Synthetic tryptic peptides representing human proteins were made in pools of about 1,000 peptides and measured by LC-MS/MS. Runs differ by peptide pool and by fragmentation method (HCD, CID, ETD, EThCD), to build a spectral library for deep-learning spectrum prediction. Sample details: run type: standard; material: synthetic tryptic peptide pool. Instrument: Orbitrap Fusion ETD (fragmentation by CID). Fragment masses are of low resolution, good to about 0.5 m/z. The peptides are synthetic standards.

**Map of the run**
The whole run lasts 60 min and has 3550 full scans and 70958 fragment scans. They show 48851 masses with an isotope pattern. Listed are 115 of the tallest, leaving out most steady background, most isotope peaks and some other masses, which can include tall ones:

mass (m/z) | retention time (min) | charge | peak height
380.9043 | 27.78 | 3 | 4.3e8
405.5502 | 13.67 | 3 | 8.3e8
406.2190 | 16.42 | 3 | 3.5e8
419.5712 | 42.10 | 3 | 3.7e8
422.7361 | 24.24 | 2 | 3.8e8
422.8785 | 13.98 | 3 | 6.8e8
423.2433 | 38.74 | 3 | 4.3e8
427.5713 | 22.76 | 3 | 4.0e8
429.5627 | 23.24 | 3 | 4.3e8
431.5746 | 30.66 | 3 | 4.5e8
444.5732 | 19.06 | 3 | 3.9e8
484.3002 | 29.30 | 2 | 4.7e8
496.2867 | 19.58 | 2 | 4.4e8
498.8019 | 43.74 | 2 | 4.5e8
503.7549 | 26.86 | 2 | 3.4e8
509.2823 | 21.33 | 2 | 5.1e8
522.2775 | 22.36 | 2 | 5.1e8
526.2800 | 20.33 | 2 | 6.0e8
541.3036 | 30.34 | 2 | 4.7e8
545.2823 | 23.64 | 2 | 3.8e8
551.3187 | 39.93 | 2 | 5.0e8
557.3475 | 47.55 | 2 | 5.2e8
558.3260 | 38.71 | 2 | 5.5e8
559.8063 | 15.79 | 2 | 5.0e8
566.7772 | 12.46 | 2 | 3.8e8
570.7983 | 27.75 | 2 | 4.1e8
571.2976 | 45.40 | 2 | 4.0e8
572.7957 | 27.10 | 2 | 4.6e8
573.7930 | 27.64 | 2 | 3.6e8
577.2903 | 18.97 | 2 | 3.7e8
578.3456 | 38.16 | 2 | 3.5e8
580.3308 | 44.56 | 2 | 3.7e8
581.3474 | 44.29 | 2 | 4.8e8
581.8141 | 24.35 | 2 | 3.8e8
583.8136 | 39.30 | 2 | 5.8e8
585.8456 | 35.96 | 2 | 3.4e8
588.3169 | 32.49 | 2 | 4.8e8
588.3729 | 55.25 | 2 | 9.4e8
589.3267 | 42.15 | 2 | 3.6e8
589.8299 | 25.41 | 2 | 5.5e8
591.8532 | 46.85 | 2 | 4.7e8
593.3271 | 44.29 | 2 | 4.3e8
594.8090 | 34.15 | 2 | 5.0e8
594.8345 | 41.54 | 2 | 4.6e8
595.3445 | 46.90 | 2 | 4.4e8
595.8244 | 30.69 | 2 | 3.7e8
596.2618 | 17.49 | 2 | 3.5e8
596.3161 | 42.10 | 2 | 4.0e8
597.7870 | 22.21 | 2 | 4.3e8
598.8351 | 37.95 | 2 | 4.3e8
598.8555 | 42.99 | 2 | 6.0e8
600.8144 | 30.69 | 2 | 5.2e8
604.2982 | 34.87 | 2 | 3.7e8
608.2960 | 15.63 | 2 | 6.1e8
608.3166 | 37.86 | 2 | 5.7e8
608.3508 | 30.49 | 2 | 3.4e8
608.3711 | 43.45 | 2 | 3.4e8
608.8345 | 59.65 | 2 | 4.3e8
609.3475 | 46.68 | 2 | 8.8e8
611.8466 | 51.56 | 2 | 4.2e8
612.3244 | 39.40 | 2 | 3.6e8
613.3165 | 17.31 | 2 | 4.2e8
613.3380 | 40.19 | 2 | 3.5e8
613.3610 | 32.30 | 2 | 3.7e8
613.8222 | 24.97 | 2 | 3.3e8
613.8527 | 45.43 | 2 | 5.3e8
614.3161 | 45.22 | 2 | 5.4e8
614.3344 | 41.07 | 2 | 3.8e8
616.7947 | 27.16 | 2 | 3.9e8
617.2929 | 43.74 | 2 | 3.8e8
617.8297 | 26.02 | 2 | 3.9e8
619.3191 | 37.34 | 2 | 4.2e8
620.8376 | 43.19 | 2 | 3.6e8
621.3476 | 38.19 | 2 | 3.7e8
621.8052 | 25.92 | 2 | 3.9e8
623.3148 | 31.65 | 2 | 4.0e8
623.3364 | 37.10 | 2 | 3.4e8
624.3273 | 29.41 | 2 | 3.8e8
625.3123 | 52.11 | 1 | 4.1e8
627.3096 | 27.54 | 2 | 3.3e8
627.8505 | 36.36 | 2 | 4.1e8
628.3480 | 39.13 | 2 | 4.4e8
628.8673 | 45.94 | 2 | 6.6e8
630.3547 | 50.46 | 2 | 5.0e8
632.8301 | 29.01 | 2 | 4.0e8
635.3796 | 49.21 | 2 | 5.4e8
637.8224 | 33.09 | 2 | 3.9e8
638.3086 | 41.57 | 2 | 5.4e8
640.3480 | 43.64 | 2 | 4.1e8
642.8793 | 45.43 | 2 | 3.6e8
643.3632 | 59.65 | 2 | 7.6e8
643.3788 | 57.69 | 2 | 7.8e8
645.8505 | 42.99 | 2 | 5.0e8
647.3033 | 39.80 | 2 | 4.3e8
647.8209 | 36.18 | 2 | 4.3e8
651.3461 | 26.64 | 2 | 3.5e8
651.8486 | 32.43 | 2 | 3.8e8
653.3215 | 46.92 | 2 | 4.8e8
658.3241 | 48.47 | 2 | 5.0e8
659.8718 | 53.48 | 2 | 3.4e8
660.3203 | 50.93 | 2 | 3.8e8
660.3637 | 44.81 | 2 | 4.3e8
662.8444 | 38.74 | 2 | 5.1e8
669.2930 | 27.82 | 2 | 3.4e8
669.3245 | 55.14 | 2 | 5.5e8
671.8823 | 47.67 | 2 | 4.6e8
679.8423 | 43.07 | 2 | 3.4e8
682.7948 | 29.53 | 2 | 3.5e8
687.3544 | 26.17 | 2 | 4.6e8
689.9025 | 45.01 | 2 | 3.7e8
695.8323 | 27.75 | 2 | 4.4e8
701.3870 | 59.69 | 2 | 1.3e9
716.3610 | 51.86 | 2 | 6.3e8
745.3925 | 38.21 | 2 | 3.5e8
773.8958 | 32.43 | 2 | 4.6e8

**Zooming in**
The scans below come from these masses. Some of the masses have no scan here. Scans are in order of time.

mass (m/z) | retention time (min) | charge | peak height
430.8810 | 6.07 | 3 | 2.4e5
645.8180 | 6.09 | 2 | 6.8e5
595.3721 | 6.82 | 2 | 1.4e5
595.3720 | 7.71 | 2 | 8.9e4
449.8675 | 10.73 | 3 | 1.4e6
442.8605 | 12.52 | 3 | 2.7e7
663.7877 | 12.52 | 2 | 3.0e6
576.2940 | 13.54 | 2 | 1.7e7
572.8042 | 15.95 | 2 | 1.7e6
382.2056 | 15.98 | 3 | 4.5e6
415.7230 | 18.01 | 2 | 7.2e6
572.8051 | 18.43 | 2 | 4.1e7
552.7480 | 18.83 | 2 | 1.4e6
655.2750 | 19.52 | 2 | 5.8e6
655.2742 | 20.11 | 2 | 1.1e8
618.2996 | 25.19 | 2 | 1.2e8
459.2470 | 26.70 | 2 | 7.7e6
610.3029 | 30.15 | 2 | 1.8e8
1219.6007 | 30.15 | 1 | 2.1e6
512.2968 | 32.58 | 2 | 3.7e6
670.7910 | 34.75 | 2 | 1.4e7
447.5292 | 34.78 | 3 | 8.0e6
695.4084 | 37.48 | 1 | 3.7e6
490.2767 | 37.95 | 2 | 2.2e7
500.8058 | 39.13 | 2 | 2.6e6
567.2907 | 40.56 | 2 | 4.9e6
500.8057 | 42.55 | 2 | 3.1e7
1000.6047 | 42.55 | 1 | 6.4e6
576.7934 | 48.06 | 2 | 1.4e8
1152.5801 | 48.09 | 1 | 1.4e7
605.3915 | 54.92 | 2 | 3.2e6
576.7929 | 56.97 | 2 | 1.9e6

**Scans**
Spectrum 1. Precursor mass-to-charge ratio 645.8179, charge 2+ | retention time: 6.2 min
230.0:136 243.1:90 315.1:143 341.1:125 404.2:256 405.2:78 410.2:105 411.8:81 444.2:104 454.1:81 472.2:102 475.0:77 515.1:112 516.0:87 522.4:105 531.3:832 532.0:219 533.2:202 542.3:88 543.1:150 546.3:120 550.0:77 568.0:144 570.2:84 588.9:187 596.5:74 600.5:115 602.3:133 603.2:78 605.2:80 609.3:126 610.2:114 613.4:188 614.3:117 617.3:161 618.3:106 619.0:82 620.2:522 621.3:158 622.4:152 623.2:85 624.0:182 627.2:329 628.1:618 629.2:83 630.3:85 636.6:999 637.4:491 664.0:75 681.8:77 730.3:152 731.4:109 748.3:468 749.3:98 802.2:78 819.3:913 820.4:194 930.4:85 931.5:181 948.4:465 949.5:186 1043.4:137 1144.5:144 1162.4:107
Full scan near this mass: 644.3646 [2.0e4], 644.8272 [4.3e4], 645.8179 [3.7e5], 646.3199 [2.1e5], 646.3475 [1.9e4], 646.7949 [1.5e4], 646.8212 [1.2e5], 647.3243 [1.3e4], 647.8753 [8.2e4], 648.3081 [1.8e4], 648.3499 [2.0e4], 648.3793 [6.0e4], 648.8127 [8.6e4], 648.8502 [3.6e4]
First choice: GGDIEAQSERTK (secure)
Peak identities:
230.0,b3 or y2-H2O
315.1,a4
404.2,y3
405.2,y3 isotope
410.2,y7++
444.2,a5
454.1,b5-H2O
472.2,b5
475.0,y8++
515.1,y4-H2O or a6
522.4,b10++ or y9-H2O++
531.3,y9++
533.2,y4
543.1,b6
588.9,y10++
617.3,y11++
620.2,y5
621.3,y5 isotope
636.6,parent-H2O++
730.3,y6-H2O
748.3,y6
749.3,y6 isotope
802.2,y7-NH3
819.3,y7
820.4,y7 isotope
930.4,y8-H2O
948.4,y8
949.5,y8 isotope
1043.4,b10
1144.5,b11

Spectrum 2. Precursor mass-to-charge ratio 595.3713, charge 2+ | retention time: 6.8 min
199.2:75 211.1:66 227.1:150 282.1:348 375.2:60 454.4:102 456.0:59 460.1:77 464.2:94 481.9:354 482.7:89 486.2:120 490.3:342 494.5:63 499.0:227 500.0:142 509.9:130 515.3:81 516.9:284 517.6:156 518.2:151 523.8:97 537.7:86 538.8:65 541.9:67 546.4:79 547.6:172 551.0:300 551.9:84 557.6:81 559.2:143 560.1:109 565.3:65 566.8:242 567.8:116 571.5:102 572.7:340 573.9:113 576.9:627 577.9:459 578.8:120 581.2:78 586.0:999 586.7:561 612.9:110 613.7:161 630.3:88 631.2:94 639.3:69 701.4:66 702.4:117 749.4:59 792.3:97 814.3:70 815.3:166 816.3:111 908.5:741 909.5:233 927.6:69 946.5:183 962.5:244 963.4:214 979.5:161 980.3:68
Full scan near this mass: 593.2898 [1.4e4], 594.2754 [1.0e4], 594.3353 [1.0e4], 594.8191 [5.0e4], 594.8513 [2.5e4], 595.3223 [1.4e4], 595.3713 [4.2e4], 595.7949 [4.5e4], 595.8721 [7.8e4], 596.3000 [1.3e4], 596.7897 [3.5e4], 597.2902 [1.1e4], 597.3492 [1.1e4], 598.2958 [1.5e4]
First choice: PLAPIFPPLPK (secure)
Peak identities:
211.1,b2
227.1,y2-NH3
282.1,b3
490.3,y9++
586.0,parent-H2O++
639.3,b6
908.5,y8
909.5,y8 isotope
946.5,b9
962.5,y9-NH3
979.5,y9
980.3,y9 isotope

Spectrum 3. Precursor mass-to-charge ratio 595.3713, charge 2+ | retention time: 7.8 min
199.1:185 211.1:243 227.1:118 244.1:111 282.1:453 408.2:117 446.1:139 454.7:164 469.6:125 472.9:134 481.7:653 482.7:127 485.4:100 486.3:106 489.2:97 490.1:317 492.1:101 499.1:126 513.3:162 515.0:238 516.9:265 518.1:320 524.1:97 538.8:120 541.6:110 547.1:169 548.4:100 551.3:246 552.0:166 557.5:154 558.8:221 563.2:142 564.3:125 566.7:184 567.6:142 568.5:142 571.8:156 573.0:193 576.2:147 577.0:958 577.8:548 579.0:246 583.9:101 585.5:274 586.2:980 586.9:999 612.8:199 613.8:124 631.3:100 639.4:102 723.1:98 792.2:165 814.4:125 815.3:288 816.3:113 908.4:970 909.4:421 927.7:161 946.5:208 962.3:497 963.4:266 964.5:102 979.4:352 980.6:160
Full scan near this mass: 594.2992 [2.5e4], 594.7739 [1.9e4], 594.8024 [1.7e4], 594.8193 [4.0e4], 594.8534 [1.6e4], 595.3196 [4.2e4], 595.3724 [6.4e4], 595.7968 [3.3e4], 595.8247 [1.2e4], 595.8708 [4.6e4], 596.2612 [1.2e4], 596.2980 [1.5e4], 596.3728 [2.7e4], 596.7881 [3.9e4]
The same precursor as scan 2. Recurring here: that scan's b2, b3, b6, b9, y8, y9 and y9++.
First choice: PLAPIFPPLPK (secure)
Peak identities:
211.1,b2
227.1,y2-NH3
244.1,y2
282.1,b3
490.1,y9++
551.3,y5
586.2,parent-H2O++
639.4,b6
908.4,y8
909.4,y8 isotope
946.5,b9
979.4,y9
980.6,y9 isotope

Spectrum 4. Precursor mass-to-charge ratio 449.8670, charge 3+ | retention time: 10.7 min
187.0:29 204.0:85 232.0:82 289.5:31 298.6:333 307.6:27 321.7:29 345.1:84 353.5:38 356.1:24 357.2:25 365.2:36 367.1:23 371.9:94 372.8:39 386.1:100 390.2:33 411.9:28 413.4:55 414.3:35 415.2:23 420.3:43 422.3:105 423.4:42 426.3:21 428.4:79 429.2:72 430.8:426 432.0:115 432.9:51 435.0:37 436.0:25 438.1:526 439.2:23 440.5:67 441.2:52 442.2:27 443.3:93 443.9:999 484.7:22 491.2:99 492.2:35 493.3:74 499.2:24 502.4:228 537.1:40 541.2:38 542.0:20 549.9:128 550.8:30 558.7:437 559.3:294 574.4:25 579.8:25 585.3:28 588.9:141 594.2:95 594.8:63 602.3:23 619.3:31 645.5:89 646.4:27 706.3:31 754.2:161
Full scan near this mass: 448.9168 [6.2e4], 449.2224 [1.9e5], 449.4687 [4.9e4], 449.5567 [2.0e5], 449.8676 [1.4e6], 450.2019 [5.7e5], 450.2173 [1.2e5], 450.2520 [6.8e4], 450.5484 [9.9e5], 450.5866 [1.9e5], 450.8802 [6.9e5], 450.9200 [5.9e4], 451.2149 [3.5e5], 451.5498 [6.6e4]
First choice: C[Carbamidomethyl]ALC[Carbamidomethyl]HSQTNTR (secure)
Peak identities:
204.0,a2
232.0,b2
345.1,b3
390.2,y3
422.3,y7++
443.9,parent-H2O+++
491.2,y4
492.2,y4 isotope
502.4,y8++
549.9,y9-H2O++
558.7,y9++
594.2,y10++
619.3,y5
706.3,y6

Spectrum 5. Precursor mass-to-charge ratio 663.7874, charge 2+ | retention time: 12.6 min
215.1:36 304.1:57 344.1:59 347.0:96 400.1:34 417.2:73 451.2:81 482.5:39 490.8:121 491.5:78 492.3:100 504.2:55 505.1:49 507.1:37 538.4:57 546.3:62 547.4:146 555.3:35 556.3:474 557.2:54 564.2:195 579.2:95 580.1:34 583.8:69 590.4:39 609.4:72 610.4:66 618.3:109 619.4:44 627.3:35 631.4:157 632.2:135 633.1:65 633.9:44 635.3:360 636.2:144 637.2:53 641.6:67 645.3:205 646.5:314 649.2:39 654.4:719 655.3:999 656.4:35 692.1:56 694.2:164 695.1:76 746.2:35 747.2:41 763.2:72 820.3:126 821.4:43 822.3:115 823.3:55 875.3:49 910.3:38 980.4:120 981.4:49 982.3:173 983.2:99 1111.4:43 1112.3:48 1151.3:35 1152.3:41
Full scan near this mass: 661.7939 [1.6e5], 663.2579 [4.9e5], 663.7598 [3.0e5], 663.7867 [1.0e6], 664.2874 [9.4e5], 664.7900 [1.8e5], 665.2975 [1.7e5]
First choice: C[Carbamidomethyl]GEC[Carbamidomethyl]GKAFNQR (secure)
Peak identities:
347.0,b3
400.1,y3-NH3
417.2,y3
490.8,y8++
507.1,b4
555.3,y9++
564.2,y4
583.8,y10++
618.3,y5-NH3
619.4,y5-NH3 isotope
635.3,y5
636.2,y5 isotope
655.3,parent-H2O++
692.1,b6
746.2,b7-NH3
763.2,b7
820.3,y7
821.4,y7 isotope
910.3,b8
980.4,y8
981.4,y8 isotope
1152.3,b10

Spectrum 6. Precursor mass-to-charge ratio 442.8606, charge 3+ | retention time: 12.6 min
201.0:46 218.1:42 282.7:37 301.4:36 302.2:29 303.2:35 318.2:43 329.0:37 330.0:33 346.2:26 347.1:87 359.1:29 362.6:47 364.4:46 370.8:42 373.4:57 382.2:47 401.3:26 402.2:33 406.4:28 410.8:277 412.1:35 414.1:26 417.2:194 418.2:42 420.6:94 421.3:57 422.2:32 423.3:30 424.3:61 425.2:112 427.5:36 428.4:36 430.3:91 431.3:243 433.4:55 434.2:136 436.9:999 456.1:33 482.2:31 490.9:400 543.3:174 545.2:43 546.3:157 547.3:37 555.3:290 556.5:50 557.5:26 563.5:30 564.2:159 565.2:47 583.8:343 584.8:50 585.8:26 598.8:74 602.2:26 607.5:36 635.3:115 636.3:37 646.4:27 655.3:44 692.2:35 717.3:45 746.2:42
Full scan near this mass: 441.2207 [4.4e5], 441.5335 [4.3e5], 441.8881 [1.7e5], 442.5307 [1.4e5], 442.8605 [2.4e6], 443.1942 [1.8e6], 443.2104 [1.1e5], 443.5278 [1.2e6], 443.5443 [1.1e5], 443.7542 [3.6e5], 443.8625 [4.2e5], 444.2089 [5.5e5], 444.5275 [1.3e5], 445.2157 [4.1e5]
The same neutral mass as scan 5, at another charge and at about the same time. The peaks in common include that scan's b3, b6, y3, y4, y5, y8++, y9++ and y10++.
First choice: C[Carbamidomethyl]GEC[Carbamidomethyl]GKAFNQR (secure)
Peak identities:
218.1,b2
303.2,y2
329.0,b3-H2O
347.1,b3
410.8,y7++
417.2,y3
418.2,y3 isotope
436.9,parent-H2O+++
490.9,y8++
546.3,y9-H2O++ or y4-H2O
555.3,y9++
564.2,y4
565.2,y4 isotope
583.8,y10++
635.3,y5
636.3,y5 isotope
692.2,b6

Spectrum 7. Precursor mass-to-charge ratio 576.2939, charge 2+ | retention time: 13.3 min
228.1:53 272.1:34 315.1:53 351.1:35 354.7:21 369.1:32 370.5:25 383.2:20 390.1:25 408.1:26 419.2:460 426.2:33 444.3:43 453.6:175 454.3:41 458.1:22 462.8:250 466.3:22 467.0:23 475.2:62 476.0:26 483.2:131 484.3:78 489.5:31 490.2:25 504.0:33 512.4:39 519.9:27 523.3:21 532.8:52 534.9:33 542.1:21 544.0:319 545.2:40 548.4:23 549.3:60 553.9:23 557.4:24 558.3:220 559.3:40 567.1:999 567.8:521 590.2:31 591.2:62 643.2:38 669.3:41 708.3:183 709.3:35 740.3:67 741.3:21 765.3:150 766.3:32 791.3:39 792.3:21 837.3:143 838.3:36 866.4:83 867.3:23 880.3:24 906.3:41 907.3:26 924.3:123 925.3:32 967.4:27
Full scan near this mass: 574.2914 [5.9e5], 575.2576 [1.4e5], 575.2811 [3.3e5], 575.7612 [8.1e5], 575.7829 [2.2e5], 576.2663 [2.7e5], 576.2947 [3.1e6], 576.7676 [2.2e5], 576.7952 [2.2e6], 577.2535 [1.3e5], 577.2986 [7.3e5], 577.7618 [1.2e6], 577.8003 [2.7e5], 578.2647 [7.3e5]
First choice: SPTTGPQPNPR (secure)
Peak identities:
272.1,y2
426.2,b5-H2O
444.3,b5
466.3,y4-NH3
483.2,y4
523.3,b6-H2O
567.1,parent-H2O++
669.3,b7
708.3,y6
709.3,y6 isotope
765.3,y7
866.4,y8
867.3,y8 isotope
880.3,b9
967.4,y9

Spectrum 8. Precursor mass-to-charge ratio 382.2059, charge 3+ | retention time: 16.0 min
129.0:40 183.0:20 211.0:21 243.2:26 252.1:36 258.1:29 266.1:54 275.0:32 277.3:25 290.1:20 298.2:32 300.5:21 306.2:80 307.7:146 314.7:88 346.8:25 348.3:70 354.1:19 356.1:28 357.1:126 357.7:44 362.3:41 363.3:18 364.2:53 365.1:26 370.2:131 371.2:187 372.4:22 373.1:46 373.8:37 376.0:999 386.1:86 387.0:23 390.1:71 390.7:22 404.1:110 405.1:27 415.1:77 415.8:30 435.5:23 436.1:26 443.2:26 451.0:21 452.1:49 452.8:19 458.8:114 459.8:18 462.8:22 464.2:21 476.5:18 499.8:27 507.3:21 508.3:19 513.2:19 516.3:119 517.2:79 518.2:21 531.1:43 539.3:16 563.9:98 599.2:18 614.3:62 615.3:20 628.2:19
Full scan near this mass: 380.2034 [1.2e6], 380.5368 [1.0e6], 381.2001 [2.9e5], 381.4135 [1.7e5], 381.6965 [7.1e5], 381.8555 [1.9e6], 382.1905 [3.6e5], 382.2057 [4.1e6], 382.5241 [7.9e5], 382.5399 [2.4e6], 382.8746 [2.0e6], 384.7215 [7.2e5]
First choice: KC[Carbamidomethyl]LEPLEQK (secure)
Peak identities:
275.0,y2
307.7,y5++
314.7,b5++
371.2,b6++
376.0,parent-H2O+++
386.1,y3-H2O
387.0,y3-H2O isotope
404.1,y3
405.1,y3 isotope
531.1,b4
614.3,y5
615.3,y5 isotope

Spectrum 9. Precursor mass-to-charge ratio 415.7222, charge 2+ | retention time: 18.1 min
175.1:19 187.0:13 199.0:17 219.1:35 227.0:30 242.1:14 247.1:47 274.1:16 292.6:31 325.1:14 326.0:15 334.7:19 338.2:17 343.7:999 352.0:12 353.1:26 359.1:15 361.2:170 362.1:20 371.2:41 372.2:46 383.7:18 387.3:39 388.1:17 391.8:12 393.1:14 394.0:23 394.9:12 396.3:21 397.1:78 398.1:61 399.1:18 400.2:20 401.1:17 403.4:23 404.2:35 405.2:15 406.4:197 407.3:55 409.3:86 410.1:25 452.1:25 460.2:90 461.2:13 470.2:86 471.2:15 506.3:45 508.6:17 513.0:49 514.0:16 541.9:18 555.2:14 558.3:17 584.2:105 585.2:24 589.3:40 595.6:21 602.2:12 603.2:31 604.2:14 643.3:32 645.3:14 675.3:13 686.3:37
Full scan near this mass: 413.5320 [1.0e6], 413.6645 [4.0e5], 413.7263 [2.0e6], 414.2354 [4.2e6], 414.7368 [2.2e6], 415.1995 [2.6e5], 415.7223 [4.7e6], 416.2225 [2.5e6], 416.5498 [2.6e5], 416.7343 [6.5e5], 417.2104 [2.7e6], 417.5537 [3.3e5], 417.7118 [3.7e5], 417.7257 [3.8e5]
First choice: SGPEVSVR (secure)
Peak identities:
343.7,y6++
353.1,b4-H2O
361.2,y3
362.1,y3 isotope
371.2,b4
372.2,y7++
406.4,parent-H2O++
452.1,b5-H2O
460.2,y4
461.2,y4 isotope
470.2,b5
471.2,b5 isotope
589.3,y5
686.3,y6

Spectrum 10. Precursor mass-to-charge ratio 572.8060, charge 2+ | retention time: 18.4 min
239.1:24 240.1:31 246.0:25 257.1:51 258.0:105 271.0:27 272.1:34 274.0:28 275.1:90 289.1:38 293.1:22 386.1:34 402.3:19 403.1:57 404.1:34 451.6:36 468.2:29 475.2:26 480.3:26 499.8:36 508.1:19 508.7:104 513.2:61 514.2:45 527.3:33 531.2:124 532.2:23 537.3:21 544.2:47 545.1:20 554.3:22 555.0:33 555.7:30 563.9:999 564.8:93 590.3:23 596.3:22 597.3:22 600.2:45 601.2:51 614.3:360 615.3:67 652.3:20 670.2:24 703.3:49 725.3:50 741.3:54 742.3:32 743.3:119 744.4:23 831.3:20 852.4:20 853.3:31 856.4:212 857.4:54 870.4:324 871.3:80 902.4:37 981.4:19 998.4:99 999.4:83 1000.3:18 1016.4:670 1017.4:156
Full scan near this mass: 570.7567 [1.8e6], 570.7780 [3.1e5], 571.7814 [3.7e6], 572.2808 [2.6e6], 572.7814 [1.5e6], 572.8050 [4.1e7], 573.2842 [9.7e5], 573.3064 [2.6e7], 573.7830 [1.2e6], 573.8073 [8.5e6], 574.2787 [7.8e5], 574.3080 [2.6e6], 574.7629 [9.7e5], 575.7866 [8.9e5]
Same neutral mass as scan 8, at another charge, but 2 min later. The peaks in common include scan 8's b4, y2, y3 and y5.
First choice: KC[Carbamidomethyl]LEPLEQK (secure)
Peak identities:
257.1,y2-H2O
258.0,y2-NH3
271.0,b2-H2O
272.1,b2-NH3
275.1,y2
289.1,b2
386.1,y3-H2O
404.1,y3
508.7,y8++
513.2,b4-H2O
531.2,b4
532.2,b4 isotope
563.9,parent-H2O++
596.3,y5-H2O
600.2,a5
614.3,y5
615.3,y5 isotope
725.3,y6-H2O
741.3,b6
742.3,b6 isotope
743.3,y6
744.4,y6 isotope
852.4,b7-H2O
853.3,b7-NH3
856.4,y7
857.4,y7 isotope
870.4,b7
871.3,b7 isotope
981.4,b8-NH3
998.4,b8
1016.4,y8
1017.4,y8 isotope

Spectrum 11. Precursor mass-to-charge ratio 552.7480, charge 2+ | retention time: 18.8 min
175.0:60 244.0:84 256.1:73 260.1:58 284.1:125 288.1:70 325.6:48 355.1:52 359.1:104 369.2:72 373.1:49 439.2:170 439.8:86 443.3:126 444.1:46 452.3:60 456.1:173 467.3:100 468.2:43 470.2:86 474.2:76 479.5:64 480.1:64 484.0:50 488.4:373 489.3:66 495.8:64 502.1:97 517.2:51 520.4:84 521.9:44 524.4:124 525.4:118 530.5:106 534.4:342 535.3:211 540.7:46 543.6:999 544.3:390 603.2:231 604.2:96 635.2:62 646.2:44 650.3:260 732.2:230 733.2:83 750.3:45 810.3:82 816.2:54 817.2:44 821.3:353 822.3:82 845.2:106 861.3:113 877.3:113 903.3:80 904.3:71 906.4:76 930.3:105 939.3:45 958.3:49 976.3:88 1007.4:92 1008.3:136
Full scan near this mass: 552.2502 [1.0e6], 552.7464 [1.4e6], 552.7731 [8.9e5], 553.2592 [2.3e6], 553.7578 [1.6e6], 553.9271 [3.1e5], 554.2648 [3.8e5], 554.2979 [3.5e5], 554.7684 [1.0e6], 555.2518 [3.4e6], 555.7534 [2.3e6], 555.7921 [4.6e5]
First choice: DQEEDEALR (probable)
Peak identities:
175.0,y1
244.0,b2
288.1,y2
355.1,b3-H2O
359.1,y3
373.1,b3
470.2,y4-H2O
474.2,a4
484.0,b4-H2O
488.4,y4
489.3,y4 isotope
502.1,b4
543.6,parent-H2O++
603.2,y5
604.2,y5 isotope
732.2,y6
733.2,y6 isotope
817.2,b7
861.3,y7
930.3,b8

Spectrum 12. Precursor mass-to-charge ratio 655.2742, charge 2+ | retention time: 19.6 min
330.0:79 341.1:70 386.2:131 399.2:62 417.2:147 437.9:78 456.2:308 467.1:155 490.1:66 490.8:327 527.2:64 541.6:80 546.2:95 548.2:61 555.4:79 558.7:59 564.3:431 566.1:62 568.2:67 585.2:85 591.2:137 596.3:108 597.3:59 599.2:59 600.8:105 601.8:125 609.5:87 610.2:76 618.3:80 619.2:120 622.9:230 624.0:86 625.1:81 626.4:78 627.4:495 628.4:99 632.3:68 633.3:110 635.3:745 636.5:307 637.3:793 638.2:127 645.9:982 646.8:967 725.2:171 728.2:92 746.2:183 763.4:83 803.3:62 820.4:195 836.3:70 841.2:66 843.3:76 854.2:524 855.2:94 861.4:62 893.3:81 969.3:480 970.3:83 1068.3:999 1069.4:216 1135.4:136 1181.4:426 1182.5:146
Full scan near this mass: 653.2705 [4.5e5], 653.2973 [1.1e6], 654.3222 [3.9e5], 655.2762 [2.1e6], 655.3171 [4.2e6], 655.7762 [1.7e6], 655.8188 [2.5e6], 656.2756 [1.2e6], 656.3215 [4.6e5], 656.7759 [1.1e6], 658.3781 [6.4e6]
Relative to scan 6, this peptide measures about 17.03 Da lighter. The peaks in common include that scan's y3, y4, y5, y8++ and y9++. Shifted by that mass: scan 6's b3 to 330.0.
First choice: C[Pyro-carbamidomethyl]GEC[Carbamidomethyl]GKAFNQR (favoured)
Peak identities:
330.0,b3
399.2,y3-H2O
417.2,y3
490.1,b4
490.8,y8++
546.2,y4-H2O or y9-H2O++
555.4,y9++
564.3,y4
568.2,b10++
618.3,y5-NH3
635.3,y5
636.5,y5 isotope
645.9,parent-H2O++
728.2,b7-H2O
746.2,b7
763.4,y6
820.4,y7
893.3,b8
1135.4,b10

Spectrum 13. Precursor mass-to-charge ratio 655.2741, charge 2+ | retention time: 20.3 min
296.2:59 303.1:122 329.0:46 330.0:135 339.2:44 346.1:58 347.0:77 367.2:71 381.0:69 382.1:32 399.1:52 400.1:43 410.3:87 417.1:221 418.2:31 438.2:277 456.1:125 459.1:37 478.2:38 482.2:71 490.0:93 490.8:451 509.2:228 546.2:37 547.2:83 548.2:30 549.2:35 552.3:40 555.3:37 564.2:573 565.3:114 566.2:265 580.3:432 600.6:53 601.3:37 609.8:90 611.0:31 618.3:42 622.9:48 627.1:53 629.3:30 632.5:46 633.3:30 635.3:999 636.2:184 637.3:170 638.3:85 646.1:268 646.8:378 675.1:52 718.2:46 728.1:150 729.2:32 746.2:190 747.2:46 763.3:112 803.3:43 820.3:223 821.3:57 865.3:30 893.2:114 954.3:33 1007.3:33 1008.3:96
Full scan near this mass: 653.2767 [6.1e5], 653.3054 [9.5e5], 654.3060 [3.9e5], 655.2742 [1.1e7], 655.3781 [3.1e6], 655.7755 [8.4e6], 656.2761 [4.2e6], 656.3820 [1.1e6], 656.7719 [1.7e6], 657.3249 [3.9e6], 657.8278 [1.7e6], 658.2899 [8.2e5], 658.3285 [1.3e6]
Compared with scan 6, this peptide measures about 17.03 Da lighter. Shared peaks include that scan's y2, y3, y4, y5, y8++ and y9++. Shifted by that mass: scan 6's b3 to 330.0, b6 to 675.1.
First choice: C[Pyro-carbamidomethyl]GEC[Carbamidomethyl]GKAFNQR (favoured)
Peak identities:
303.1,y2
330.0,b3
399.1,y3-H2O
417.1,y3
418.2,y3 isotope
490.0,b4
490.8,y8++
547.2,y4-NH3 or b5
555.3,y9++
564.2,y4
565.3,y4 isotope
618.3,y5-NH3
635.3,y5
636.2,y5 isotope
646.1,parent-H2O++
675.1,b6
718.2,a7
728.1,b7-H2O
746.2,b7
747.2,b7 isotope
763.3,y6
803.3,y7-NH3
820.3,y7
821.3,y7 isotope
893.2,b8
1007.3,b9

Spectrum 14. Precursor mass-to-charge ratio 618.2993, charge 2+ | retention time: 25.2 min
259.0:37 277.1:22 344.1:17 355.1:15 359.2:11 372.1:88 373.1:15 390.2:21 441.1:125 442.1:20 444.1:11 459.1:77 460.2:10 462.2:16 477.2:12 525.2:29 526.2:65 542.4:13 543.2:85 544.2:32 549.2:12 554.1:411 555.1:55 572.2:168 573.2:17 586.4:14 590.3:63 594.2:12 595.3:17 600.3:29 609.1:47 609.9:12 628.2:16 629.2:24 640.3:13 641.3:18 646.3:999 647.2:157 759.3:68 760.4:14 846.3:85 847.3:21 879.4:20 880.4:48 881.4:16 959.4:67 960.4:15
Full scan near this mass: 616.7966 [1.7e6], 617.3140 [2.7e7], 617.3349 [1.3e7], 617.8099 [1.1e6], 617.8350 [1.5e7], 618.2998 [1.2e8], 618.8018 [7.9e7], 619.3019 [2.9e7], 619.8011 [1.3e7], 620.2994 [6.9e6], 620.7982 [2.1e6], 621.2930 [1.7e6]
First choice: EM[Oxidation]LSIPSGSGNK (secure)
Peak identities:
259.0,b2-H2O
277.1,b2
372.1,b3-H2O
373.1,b3-H2O isotope
390.2,b3
459.1,b4-H2O
460.2,b4-H2O isotope
462.2,y5
554.1,y11++
572.2,b5-H2O
573.2,b5-H2O isotope
590.3,b5
629.2,y7-NH3
646.3,y7
647.2,y7 isotope
759.3,y8
760.4,y8 isotope
846.3,y9
847.3,y9 isotope
959.4,y10
960.4,y10 isotope

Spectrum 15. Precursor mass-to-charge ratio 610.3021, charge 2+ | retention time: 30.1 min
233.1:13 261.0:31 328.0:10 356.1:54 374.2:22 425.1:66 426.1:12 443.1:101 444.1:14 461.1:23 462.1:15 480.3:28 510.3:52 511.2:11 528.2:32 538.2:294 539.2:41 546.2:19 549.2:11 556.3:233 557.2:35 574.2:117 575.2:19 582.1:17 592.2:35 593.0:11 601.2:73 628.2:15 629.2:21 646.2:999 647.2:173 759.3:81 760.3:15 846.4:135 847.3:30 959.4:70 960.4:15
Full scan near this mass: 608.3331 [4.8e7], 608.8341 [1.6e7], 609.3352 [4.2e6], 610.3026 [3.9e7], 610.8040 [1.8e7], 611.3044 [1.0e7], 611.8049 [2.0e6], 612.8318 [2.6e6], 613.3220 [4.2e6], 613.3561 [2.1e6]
Relative to scan 14, this peptide measures about 15.99 Da lighter. Recurring here: that scan's y7, y8 and y9. Moved by the same mass: scan 14's b3 to 374.2, b5 to 574.2.
First choice: EMLSIPSGSGNK (secure)
Peak identities:
233.1,a2
356.1,b3-H2O
374.2,b3
443.1,b4-H2O
461.1,b4
480.3,y10++
556.3,b5-H2O
574.2,b5
575.2,b5 isotope
601.2,parent-H2O++
629.2,y7-NH3
646.2,y7
647.2,y7 isotope
759.3,y8
760.3,y8 isotope
846.4,y9
847.3,y9 isotope

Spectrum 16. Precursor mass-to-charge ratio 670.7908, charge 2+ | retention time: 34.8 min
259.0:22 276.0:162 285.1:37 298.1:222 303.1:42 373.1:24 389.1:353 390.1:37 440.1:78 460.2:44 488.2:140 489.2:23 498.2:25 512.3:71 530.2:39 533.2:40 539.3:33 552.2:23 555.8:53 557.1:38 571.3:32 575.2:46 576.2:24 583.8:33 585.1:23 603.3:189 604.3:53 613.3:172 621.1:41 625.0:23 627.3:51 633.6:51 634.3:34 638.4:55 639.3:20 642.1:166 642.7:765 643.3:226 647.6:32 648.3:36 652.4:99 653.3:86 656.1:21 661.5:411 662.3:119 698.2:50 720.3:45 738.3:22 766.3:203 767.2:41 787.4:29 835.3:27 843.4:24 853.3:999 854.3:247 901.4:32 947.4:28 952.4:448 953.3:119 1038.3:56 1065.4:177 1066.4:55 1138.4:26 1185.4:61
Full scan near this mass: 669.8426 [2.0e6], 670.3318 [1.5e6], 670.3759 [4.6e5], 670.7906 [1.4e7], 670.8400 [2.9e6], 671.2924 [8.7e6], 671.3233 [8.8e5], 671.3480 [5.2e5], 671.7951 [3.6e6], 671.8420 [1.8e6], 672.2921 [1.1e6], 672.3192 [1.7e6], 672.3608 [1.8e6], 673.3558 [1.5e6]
First choice: DC[Carbamidomethyl]LVSYYHFH (secure)
Peak identities:
276.0,b2
285.1,y2-H2O
303.1,y2
389.1,b3
390.1,b3 isotope
440.1,y3
460.2,a4
488.2,b4
489.2,b4 isotope
533.2,y8++
557.1,b5-H2O
575.2,b5
585.1,y4-H2O
603.3,y4
604.3,y4 isotope
613.3,y9++
661.5,parent-H2O++
720.3,b6-H2O
738.3,b6
766.3,y5
767.2,y5 isotope
835.3,y6-H2O
853.3,y6
854.3,y6 isotope
901.4,b7
952.4,y7
953.3,y7 isotope
1038.3,b8
1065.4,y8
1066.4,y8 isotope
1185.4,b9

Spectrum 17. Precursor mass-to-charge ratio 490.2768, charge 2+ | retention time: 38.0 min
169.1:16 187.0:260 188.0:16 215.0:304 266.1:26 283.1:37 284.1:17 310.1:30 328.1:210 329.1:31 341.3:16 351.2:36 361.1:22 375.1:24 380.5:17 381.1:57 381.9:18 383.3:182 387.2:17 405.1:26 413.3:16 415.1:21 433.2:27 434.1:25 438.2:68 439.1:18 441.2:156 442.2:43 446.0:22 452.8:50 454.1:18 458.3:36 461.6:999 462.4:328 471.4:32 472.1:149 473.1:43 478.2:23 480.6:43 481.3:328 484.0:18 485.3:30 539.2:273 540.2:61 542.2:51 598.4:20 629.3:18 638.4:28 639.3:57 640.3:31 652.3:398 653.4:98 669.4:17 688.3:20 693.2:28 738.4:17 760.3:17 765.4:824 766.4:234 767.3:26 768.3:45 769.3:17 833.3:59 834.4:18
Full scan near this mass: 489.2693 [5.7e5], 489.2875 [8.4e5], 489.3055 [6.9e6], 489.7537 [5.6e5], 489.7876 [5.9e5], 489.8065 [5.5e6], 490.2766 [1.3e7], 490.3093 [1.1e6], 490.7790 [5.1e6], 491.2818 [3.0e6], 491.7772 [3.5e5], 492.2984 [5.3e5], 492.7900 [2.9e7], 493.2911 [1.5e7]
First choice: DVLLTSGFK (secure)
Peak identities:
187.0,a2
215.0,b2
310.1,b3-H2O
328.1,b3
351.2,y3
383.3,y7++
438.2,y4
439.1,y4 isotope
441.2,b4
442.2,b4 isotope
481.3,parent-H2O++
539.2,y5
540.2,y5 isotope
542.2,b5
652.3,y6
653.4,y6 isotope
765.4,y7
766.4,y7 isotope
833.3,b8
834.4,b8 isotope

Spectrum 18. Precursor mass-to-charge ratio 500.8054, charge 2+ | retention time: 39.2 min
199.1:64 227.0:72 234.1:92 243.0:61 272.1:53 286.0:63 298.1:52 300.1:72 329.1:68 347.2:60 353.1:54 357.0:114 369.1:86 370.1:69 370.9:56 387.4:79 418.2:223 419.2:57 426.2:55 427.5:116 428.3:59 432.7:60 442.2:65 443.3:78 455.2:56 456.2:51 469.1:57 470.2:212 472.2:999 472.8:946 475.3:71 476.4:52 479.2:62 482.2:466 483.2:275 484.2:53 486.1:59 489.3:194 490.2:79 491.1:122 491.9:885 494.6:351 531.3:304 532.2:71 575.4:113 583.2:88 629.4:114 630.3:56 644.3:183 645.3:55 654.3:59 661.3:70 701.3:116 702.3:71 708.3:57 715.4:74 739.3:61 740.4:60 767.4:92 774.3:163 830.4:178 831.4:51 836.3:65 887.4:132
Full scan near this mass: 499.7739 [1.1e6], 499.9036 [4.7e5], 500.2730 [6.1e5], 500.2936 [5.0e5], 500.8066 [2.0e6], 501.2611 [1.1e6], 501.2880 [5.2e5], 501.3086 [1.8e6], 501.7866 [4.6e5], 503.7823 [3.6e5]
First choice: GDALLLAISK (secure)
Peak identities:
234.1,y2
347.2,y3
357.0,b4
418.2,y4
419.2,y4 isotope
442.2,a5
470.2,b5
472.2,y9++
491.9,parent-H2O++
531.3,y5
532.2,y5 isotope
583.2,b6
644.3,y6
645.3,y6 isotope
654.3,b7
767.4,b8
836.3,b9-H2O

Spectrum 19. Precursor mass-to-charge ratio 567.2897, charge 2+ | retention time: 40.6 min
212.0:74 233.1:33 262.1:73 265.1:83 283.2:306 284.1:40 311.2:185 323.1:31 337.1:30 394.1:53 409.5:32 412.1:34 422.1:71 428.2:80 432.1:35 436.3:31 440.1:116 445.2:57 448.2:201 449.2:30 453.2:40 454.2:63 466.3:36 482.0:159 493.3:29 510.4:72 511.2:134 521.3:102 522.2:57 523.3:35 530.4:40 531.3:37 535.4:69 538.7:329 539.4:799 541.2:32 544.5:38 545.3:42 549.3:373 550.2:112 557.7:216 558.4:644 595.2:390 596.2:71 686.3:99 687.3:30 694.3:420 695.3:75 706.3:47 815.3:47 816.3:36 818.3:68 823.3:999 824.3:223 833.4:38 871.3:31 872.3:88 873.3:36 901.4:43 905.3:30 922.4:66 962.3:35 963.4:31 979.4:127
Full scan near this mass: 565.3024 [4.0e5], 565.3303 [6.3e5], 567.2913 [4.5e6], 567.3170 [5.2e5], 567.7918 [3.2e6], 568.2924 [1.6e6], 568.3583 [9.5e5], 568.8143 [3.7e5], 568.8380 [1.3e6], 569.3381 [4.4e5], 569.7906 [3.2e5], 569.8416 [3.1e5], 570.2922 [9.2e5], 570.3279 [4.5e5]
First choice: GPGVEVFWSR (secure)
Peak identities:
212.0,b3
262.1,y2
283.2,a4
311.2,b4
422.1,b5-H2O
440.1,b5
448.2,y3
449.2,y3 isotope
511.2,a6
521.3,b6-H2O
538.7,y9++
558.4,parent-H2O++
595.2,y4
596.2,y4 isotope
686.3,b7
687.3,b7 isotope
694.3,y5
695.3,y5 isotope
823.3,y6
824.3,y6 isotope
872.3,b8
873.3,b8 isotope
922.4,y7
979.4,y8

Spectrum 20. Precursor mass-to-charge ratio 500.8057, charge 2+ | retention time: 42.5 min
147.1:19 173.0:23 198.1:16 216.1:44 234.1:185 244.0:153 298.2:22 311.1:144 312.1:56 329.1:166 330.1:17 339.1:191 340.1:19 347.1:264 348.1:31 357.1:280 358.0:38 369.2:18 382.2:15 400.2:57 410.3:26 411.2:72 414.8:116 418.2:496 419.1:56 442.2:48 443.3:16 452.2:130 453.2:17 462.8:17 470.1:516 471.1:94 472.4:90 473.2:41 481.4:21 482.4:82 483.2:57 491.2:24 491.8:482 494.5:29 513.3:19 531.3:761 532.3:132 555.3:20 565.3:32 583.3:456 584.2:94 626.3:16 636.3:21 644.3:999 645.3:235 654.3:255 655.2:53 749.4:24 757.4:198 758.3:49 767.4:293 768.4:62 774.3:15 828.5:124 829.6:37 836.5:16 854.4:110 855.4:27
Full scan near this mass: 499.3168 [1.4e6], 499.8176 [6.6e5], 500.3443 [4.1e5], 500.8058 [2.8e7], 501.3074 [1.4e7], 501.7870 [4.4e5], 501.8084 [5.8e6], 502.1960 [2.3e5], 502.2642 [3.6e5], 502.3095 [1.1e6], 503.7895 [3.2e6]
Same precursor as scan 18, but 3 min later. Recurring here: that scan's b7, b8, y2, y3, y4, y5, y6 and y9++.
First choice: GDALLLAISK (secure)
Peak identities:
173.0,b2
234.1,y2
244.0,b3
329.1,a4
339.1,b4-H2O
347.1,y3
357.1,b4
358.0,b4 isotope
400.2,y4-H2O
414.8,y8++
418.2,y4
419.1,y4 isotope
442.2,a5
452.2,b5-H2O
453.2,b5-H2O isotope
470.1,b5
471.1,b5 isotope
472.4,y9++
491.8,parent-H2O++
531.3,y5
532.3,y5 isotope
555.3,a6
565.3,b6-H2O
583.3,b6
584.2,b6 isotope
636.3,b7-H2O
644.3,y6
645.3,y6 isotope
654.3,b7
655.2,b7 isotope
749.4,b8-H2O
757.4,y7
758.3,y7 isotope
767.4,b8
768.4,b8 isotope
828.5,y8
829.6,y8 isotope
854.4,b9
855.4,b9 isotope

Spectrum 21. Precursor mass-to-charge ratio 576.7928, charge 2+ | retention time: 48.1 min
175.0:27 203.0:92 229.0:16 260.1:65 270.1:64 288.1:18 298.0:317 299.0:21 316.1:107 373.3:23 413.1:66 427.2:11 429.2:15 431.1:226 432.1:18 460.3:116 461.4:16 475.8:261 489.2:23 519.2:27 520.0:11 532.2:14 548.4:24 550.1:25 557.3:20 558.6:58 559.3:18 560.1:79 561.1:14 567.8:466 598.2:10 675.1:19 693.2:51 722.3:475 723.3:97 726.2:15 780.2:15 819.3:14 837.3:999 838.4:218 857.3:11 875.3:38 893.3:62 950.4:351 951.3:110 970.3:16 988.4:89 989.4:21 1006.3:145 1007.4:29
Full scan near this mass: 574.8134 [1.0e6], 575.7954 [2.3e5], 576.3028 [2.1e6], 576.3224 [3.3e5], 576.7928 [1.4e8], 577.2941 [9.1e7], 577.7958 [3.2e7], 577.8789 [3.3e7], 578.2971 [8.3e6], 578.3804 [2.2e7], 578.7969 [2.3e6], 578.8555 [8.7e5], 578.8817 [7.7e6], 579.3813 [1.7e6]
First choice: DSLDFDSLLK (secure)
Peak identities:
175.0,a2
203.0,b2
260.1,y2
298.0,b3-H2O
316.1,b3
373.3,y3
413.1,b4-H2O
431.1,b4
432.1,b4 isotope
460.3,y4
461.4,y4 isotope
475.8,y8++
519.2,y9++
550.1,a5
557.3,y5-H2O
560.1,b5-H2O
561.1,b5-H2O isotope
567.8,parent-H2O++
693.2,b6
722.3,y6
723.3,y6 isotope
780.2,b7
837.3,y7
838.4,y7 isotope
875.3,b8-H2O
893.3,b8
950.4,y8
951.3,y8 isotope
988.4,b9-H2O
989.4,b9-H2O isotope
1006.3,b9
1007.4,b9 isotope

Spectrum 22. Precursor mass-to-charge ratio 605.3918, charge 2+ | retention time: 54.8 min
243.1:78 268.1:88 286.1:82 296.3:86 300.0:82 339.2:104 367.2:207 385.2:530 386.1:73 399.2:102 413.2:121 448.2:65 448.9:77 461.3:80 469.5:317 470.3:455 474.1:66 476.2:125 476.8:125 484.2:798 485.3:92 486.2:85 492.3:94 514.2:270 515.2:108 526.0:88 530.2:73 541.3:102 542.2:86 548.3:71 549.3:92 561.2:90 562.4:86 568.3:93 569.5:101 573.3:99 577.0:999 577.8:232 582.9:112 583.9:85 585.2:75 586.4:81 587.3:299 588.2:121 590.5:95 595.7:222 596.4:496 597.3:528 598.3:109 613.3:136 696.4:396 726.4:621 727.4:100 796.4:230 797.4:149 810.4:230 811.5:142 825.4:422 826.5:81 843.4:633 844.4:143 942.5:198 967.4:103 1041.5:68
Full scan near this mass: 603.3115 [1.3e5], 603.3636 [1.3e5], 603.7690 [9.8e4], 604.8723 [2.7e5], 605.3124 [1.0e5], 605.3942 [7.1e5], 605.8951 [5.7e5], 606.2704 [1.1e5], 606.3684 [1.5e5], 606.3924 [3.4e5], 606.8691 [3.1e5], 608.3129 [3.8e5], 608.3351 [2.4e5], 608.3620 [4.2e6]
First choice: APVVFVLVPLR (secure)
Peak identities:
268.1,b3
339.2,a4
367.2,b4
385.2,y3
386.1,y3 isotope
484.2,y4
485.3,y4 isotope
514.2,b5
515.2,b5 isotope
596.4,parent-H2O++
597.3,y5
598.3,y5 isotope
613.3,b6
696.4,y6
726.4,b7
727.4,b7 isotope
825.4,b8
843.4,y7
844.4,y7 isotope
942.5,y8
1041.5,y9

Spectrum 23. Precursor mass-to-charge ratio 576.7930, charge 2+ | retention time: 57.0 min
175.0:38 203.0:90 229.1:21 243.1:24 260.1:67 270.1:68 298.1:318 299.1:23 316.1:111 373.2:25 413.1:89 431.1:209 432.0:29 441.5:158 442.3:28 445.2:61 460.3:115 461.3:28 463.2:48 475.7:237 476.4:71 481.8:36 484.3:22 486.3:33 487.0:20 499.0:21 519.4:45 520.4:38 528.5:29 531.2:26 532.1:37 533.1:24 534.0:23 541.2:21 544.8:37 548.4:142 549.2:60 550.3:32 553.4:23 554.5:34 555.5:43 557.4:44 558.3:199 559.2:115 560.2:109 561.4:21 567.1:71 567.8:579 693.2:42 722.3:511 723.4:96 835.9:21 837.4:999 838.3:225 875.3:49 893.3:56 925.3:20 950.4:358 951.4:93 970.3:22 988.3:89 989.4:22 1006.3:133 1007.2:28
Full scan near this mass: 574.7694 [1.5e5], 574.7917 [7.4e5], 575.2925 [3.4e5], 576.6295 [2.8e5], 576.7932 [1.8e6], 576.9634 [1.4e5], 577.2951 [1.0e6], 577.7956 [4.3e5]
The same precursor as scan 21, but 9 min later. Shared peaks include scan 21's b9, y2, y3, y4, y6, y7, y8 and y8++.
First choice: DSLDFDSLLK (secure)
Peak identities:
175.0,a2
203.0,b2
243.1,y2-NH3
260.1,y2
298.1,b3-H2O
316.1,b3
373.2,y3
413.1,b4-H2O
431.1,b4
432.0,b4 isotope
460.3,y4
461.3,y4 isotope
475.7,y8++
557.4,y5-H2O
558.3,y5-NH3
567.8,parent-H2O++
693.2,b6
722.3,y6
723.4,y6 isotope
837.4,y7
838.3,y7 isotope
875.3,b8-H2O
893.3,b8
950.4,y8
951.4,y8 isotope
988.3,b9-H2O
989.4,b9-H2O isotope
1006.3,b9
1007.2,b9 isotope

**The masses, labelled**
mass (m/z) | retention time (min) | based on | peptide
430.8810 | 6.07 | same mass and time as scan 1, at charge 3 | GGDIEAQSERTK
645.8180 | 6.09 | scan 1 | GGDIEAQSERTK
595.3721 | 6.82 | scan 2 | PLAPIFPPLPK
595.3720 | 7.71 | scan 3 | PLAPIFPPLPK
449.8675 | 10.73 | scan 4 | C[Carbamidomethyl]ALC[Carbamidomethyl]HSQTNTR
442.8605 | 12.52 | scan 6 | C[Carbamidomethyl]GEC[Carbamidomethyl]GKAFNQR
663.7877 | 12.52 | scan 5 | C[Carbamidomethyl]GEC[Carbamidomethyl]GKAFNQR
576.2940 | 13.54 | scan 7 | SPTTGPQPNPR
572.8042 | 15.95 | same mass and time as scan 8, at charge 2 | KC[Carbamidomethyl]LEPLEQK
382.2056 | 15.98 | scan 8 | KC[Carbamidomethyl]LEPLEQK
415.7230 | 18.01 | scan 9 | SGPEVSVR
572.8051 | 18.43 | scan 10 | KC[Carbamidomethyl]LEPLEQK
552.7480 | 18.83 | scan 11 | DQEEDEALR
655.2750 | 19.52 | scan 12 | C[Pyro-carbamidomethyl]GEC[Carbamidomethyl]GKAFNQR (uncertain)
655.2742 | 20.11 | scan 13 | C[Pyro-carbamidomethyl]GEC[Carbamidomethyl]GKAFNQR (uncertain)
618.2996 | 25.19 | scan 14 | EM[Oxidation]LSIPSGSGNK
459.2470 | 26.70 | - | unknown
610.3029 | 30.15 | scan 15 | EMLSIPSGSGNK
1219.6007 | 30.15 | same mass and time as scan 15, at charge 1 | EMLSIPSGSGNK
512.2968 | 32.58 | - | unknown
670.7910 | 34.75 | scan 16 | DC[Carbamidomethyl]LVSYYHFH
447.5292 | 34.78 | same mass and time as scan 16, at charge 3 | DC[Carbamidomethyl]LVSYYHFH
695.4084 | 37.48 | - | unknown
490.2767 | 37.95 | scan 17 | DVLLTSGFK
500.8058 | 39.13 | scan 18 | GDALLLAISK
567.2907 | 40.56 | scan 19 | GPGVEVFWSR
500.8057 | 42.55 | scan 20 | GDALLLAISK
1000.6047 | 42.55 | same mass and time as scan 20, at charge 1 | GDALLLAISK
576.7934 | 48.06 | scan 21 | DSLDFDSLLK
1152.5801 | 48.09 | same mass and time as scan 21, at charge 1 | DSLDFDSLLK
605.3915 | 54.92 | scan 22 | APVVFVLVPLR
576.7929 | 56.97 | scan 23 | DSLDFDSLLK